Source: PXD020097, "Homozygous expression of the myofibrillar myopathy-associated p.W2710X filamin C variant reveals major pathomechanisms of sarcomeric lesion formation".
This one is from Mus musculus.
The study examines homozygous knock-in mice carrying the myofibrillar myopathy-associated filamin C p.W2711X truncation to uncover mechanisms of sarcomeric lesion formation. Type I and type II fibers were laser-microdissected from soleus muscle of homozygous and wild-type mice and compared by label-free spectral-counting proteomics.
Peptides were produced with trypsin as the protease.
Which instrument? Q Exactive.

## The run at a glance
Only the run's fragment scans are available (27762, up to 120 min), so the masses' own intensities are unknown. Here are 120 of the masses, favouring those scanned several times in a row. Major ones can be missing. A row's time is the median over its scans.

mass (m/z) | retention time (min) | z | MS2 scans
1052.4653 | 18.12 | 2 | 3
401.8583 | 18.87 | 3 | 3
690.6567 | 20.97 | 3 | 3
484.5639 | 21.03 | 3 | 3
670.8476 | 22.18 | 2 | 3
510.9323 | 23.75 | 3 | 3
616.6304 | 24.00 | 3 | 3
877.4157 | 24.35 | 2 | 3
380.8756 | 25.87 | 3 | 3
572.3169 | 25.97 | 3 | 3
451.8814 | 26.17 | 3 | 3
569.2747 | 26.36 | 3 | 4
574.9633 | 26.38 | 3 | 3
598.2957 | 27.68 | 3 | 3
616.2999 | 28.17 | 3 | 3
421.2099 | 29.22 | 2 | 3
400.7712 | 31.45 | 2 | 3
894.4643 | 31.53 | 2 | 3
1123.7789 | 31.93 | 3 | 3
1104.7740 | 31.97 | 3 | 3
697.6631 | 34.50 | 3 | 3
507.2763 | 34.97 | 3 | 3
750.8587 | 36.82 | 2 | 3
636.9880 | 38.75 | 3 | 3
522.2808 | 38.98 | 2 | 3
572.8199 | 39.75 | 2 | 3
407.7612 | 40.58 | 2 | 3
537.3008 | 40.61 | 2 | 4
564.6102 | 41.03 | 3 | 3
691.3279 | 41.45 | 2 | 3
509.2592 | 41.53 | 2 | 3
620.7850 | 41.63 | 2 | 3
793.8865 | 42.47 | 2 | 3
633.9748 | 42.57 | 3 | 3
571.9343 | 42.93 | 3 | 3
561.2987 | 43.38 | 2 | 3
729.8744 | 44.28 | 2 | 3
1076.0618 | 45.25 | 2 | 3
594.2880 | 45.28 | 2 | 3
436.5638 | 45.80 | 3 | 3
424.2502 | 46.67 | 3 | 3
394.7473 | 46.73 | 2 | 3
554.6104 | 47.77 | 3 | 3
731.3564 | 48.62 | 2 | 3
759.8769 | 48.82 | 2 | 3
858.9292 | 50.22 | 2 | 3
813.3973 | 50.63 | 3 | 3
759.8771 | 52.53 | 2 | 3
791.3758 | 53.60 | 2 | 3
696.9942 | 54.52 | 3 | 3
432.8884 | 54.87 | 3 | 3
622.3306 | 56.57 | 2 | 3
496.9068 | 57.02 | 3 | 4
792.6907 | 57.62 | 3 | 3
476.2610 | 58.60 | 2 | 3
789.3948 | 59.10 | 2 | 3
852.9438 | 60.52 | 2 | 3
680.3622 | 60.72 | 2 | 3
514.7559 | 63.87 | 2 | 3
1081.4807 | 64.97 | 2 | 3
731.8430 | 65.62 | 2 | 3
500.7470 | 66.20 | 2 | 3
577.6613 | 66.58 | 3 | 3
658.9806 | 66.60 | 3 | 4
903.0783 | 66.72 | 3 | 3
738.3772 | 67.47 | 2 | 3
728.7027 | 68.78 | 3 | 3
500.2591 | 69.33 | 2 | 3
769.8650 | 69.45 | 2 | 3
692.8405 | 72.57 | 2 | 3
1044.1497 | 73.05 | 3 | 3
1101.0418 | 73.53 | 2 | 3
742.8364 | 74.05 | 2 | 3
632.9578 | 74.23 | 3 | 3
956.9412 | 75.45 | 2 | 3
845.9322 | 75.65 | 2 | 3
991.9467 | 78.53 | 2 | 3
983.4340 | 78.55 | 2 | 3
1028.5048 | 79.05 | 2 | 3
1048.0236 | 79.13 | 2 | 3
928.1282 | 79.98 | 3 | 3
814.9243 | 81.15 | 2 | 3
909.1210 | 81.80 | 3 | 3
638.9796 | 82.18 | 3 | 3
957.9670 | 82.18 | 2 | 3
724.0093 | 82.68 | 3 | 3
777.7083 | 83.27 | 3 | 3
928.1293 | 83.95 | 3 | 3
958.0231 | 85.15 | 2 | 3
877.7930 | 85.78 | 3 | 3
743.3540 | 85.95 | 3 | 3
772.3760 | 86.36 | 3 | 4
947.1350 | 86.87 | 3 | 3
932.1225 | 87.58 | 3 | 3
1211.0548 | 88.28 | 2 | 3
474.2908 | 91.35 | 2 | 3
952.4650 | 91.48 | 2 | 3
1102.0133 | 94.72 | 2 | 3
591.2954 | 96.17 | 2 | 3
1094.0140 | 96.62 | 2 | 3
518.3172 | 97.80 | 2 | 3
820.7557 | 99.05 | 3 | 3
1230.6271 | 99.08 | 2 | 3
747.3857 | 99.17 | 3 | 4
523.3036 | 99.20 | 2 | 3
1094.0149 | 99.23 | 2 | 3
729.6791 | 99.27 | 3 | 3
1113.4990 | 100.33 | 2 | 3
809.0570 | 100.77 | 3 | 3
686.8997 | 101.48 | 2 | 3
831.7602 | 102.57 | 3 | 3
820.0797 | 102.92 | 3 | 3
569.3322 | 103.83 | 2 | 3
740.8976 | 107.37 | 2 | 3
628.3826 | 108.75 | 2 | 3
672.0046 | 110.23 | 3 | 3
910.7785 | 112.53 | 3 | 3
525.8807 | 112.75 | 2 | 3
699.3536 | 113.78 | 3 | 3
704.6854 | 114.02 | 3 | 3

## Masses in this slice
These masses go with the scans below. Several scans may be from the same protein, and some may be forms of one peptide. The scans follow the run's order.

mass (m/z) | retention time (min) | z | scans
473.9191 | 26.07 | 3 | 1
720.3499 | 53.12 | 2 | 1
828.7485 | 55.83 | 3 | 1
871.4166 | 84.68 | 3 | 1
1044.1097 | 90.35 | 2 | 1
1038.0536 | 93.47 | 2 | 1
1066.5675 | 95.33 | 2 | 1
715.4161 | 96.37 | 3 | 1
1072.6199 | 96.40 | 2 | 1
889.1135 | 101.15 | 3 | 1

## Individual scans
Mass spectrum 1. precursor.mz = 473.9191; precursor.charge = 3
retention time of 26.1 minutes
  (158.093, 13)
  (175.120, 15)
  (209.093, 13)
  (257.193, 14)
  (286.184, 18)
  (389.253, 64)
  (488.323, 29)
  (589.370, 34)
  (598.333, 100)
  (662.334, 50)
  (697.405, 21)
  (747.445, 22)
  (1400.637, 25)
Possible peptides:
  NKEATEGTTVTLR - 0.90
Peaks accounted for: y3 389.253, y5 589.370, y4 488.323, y7 747.445, y5-H2O^2+ 286.184, y1 175.120, y1-NH3 158.093

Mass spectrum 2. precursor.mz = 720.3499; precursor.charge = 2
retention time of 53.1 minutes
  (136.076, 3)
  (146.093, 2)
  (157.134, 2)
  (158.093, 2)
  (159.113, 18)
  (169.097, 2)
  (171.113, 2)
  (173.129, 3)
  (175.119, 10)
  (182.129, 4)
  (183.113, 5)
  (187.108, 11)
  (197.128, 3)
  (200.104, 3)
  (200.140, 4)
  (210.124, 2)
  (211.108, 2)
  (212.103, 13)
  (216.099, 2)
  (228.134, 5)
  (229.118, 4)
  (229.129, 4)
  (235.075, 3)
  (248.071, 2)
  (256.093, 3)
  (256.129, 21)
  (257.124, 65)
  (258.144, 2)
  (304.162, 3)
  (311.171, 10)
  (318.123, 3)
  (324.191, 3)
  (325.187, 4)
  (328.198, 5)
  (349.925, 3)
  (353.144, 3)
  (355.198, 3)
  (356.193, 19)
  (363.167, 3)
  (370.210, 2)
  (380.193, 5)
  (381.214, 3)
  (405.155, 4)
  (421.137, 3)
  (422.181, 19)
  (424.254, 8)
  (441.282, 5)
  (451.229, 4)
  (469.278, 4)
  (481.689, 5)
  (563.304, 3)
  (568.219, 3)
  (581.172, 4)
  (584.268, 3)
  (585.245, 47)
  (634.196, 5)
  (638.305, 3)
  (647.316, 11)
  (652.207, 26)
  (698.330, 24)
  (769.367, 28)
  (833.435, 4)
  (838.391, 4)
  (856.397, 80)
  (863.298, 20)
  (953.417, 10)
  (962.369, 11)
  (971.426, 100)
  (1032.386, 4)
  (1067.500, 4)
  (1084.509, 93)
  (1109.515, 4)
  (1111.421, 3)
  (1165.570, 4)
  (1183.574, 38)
Possible peptides:
  GAQVLDSAIYSC[Carbamidomethyl]R - 0.99
Peaks accounted for: y8 971.426, y9 1084.509, y7 856.397, b3 257.124, y4 585.245, y10 1183.574, y6 769.367, y5 698.330, b4 356.193, y3 422.181, y11-H2O^2+ 647.316, y8-H2O 953.417, y1 175.119, internal QV 228.134, a4 328.198, a5 441.282, a3 229.129, y7-H2O 838.391, b5 469.278, y10-H2O 1165.570, internal QV-CO 200.140, internal LD 229.118, y3-NH3 405.155, Imm-Y 136.076, y4-NH3 568.219, y2-NH3 318.123, internal AQ 200.104, internal SC[Carbamidomethyl] 248.071, y1-NH3 158.093

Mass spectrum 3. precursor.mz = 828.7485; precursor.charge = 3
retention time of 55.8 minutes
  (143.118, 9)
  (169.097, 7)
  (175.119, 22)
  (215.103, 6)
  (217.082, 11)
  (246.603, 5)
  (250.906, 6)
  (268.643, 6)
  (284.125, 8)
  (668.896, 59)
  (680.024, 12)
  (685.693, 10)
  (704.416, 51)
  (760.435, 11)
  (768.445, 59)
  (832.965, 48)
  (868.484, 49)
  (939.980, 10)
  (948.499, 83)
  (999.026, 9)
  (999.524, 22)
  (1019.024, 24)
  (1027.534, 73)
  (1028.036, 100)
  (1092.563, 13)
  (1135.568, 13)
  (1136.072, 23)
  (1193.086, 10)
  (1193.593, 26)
Possible peptides:
  VDSEGTC[Carbamidomethyl]AEQAPHFLLRPTSIR - 0.99
Peaks accounted for: y18^2+ iso1 1028.036, y16^2+ 948.499, y18^2+ 1027.534, y13^2+ 768.445, y11^2+ 668.896, y12^2+ 704.416, y15^2+ 868.484, y14^2+ 832.965, y21^2+ iso1 1193.593, y18-NH3^2+ 1019.024, y20^2+ iso1 1136.072, y1 175.119, y17^2+ iso1 999.524, y20^2+ 1135.568, internal SE 217.082, y21^2+ 1193.086, y16-NH3^2+ 939.980, y17^2+ 999.026, b3-H2O 284.125, internal AP 169.097, b2 215.103

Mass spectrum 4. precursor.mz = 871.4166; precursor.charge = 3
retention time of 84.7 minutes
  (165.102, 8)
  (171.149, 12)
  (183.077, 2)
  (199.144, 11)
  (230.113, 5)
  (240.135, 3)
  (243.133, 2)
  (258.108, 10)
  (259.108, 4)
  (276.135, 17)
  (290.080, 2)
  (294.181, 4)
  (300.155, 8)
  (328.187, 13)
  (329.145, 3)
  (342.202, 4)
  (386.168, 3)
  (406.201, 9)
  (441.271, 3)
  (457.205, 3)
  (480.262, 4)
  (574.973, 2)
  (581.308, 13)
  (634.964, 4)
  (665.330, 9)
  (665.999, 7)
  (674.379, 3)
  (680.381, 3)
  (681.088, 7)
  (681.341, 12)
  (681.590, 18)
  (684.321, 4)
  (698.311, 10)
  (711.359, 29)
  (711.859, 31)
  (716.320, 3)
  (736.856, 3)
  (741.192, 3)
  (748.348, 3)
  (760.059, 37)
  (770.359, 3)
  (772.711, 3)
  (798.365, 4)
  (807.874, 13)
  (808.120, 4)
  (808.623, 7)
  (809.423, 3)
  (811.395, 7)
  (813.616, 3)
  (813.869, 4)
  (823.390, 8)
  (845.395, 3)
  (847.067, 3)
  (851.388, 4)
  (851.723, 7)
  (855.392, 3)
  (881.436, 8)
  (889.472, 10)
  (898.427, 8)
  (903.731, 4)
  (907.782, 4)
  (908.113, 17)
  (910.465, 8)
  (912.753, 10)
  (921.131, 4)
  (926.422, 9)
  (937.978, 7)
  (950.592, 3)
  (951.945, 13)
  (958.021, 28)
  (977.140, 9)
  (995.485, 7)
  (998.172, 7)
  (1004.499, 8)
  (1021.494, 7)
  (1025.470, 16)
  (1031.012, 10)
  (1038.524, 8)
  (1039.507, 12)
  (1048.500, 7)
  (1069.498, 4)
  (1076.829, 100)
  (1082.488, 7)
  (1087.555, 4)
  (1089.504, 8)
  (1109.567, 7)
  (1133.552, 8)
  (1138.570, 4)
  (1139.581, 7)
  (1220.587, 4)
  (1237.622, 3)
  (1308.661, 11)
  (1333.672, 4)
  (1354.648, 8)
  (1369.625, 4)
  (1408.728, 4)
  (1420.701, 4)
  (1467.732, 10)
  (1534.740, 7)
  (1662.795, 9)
Possible peptides:
  [Carbamidomethyl]-AEAGASATLSC[Carbamidomethyl]EVAQAQTEVTWFK - 0.70
Peaks accounted for: y4 581.308, y11 1308.661, b2 258.108, b8-H2O 698.311, y21-H2O^2+ 1133.552, y7 910.465, y8 1038.524, b10-H2O 898.427, b9-H2O 811.395, y8-NH3 1021.494, y9 1109.567, a2 230.113, y2 294.181, y10-NH3 1220.587, y3 480.262, y5 680.381, y10 1237.622, b3 329.145, b5 457.205, y6 809.423, b4 386.168, b8 716.320

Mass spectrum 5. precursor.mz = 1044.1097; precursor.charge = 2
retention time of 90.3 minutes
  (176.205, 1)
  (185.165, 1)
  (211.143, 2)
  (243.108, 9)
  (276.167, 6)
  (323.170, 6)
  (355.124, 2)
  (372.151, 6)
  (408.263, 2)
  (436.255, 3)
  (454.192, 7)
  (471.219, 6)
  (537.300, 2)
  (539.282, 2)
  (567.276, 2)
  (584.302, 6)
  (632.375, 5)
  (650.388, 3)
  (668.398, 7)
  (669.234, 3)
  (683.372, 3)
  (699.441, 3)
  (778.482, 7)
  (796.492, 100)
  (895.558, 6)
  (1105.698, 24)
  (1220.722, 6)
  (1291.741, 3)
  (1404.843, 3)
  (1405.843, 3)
Possible peptides:
  LVNQEVLADPLVPPQLTIK - 0.90
Peaks accounted for: y7 796.492, y10 1105.698, internal NQ 243.108, y7-H2O 778.482, b5 584.302, internal VNQE 471.219, internal PPQ 323.170, y11 1220.722, internal NQE 372.151, y8 895.558, internal PLVPPQ 632.375, y6 699.441, internal PPQL 436.255, b6 683.372, internal PPQLTI 650.388, y13 iso1 1405.843, y13 1404.843, internal PPQLT 537.300, b5-NH3 567.276, internal PL 211.143, a2 185.165

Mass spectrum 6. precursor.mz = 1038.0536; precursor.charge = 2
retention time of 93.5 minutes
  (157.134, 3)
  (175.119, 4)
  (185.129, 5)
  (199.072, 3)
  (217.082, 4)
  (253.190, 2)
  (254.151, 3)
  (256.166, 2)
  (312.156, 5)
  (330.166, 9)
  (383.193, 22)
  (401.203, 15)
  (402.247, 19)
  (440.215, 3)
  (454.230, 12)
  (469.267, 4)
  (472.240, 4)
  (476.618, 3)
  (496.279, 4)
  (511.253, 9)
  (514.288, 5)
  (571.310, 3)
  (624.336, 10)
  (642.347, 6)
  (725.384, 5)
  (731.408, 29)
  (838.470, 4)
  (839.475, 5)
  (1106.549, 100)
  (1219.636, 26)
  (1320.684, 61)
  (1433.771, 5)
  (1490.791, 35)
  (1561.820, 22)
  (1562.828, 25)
Possible peptides:
  ALSEIAGITLPYDTLDQVR - 0.99
Peaks accounted for: y9 1106.549, y11 1320.684, y13 1490.791, y6 731.408, y10 1219.636, y14 iso1 1562.828, y14 1561.820, b4-H2O 383.193, y3 402.247, b4 401.203, b7-H2O 624.336, internal LSE 330.166, b7 642.347, internal LSE-H2O 312.156, y12 1433.771, b5 514.288, b2 185.129, b5-H2O 496.279, b9-H2O 838.470, internal SE 217.082, y1 175.119, a2 157.134, b3-H2O 254.151, internal SE-H2O 199.072

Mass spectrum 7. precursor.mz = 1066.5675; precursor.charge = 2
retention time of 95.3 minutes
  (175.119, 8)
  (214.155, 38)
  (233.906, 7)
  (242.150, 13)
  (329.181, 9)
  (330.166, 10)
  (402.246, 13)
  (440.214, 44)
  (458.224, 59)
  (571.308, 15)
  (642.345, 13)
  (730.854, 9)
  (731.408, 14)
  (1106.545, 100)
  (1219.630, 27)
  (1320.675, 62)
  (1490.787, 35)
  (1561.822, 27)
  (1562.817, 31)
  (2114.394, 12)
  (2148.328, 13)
Compared with scan 6, this peptide measures about 57.03 Da heavier. Recurring here: scan 6's y1, y3, y6, y9, y10, y11, y13 and y14. Shifted by that mass: scan 6's b2 to 242.150, b4 to 458.224, b5 to 571.308.
Possible peptides:
  [Carbamidomethyl]-ALSEIAGITLPYDTLDQVR - 0.75
Peaks accounted for: y9 1106.545, y11 1320.675, b4 458.224, b4-H2O 440.214, a2 214.155, y13 1490.787, y14 iso1 1562.817, y10 1219.630, y14 1561.822, b5 571.308, y6 731.408, b6 642.345, y3 402.246, b2 242.150, internal LSE 330.166, b3 329.181, y1 175.119

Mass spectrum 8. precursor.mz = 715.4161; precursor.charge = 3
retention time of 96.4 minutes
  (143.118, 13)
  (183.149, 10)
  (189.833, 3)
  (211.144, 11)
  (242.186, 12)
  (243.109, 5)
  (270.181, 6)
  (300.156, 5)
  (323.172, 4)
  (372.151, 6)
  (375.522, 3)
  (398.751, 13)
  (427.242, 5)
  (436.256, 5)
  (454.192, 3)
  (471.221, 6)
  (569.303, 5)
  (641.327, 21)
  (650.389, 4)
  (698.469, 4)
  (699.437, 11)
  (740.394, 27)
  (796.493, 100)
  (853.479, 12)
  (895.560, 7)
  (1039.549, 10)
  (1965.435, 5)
Possible peptides:
  [Carbamidomethyl]-LVNQEVLADPLVPPQLTIK - 0.35
Peaks accounted for: y7 796.493, b6 740.394, b5 641.327, a1 143.118, y7^2+ 398.751, b7 853.479, a2 242.186, y6 699.437, internal PL 211.144, b9 1039.549, internal PL-CO 183.149, y8 895.560, internal NQE 372.151, internal VNQE 471.221, b2 270.181, internal NQ 243.109, internal PPQL 436.256, internal LAD 300.156, internal PPQ 323.172, internal PPQLTI 650.389

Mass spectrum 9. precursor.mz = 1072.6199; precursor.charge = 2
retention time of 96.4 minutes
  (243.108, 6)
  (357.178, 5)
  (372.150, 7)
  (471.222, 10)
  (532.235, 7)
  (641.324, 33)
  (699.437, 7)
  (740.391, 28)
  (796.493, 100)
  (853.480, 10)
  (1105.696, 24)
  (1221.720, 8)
Possible peptides:
  [Carbamidomethyl]-LVNQEVLADPLVPPQLTIK - 0.35
Peaks accounted for: y7 796.493, b5 641.324, b6 740.391, y10 1105.696, internal VNQE 471.222, b7 853.480, internal NQE 372.150, y6 699.437, internal NQ 243.108, internal QEV 357.178

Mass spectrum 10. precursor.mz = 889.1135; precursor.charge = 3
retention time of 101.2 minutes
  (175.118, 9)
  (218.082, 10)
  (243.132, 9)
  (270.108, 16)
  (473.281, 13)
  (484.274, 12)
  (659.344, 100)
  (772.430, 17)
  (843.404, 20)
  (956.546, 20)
Possible peptides:
  AGLEITEEPEEPGDLEALLGEAAVGR - 0.90
Peaks accounted for: y7 659.344, b8 843.404, y10 956.546, y8 772.430, internal PGD 270.108, y5 473.281, b5 484.274, internal LE 243.132, y1 175.118

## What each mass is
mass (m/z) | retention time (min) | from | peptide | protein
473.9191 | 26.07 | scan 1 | NKEATEGTTVTLR | Obscn
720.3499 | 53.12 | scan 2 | GAQVLDSAIYSC[Carbamidomethyl]R | Obscn
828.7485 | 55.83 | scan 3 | VDSEGTC[Carbamidomethyl]AEQAPHFLLRPTSIR | Obscn
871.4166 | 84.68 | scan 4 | [Carbamidomethyl]-AEAGASATLSC[Carbamidomethyl]EVAQAQTEVTWFK (uncertain) | Obscn, if the peptide is right
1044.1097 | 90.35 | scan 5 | LVNQEVLADPLVPPQLTIK | Ndufs1
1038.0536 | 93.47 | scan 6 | ALSEIAGITLPYDTLDQVR | Ndufs1
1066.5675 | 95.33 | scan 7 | [Carbamidomethyl]-ALSEIAGITLPYDTLDQVR (uncertain) | Ndufs1, if the peptide is right
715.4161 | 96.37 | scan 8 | [Carbamidomethyl]-LVNQEVLADPLVPPQLTIK (only a guess) | Ndufs1, if the peptide is right
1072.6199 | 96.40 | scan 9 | [Carbamidomethyl]-LVNQEVLADPLVPPQLTIK (only a guess) | Ndufs1, if the peptide is right
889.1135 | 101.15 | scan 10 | AGLEITEEPEEPGDLEALLGEAAVGR | Obscn

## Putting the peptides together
- Scans 1, 2, 3 and 10: 4 peptides of Obscurin (Obscn, A2AAJ9). These scans cover residues 98-119, 2213-2225, 3714-3726 and 8284-8309 of its 8886 residues. Scan 4 may belong here too.
- Scans 5 and 6: 2 peptides of NADH-ubiquinone oxidoreductase 75 kDa subunit, mitochondrial (Ndufs1, Q91VD9). These scans cover residues 625-643 and 674-692 of its 727 residues. Scans 7, 8 and 9 may belong here too.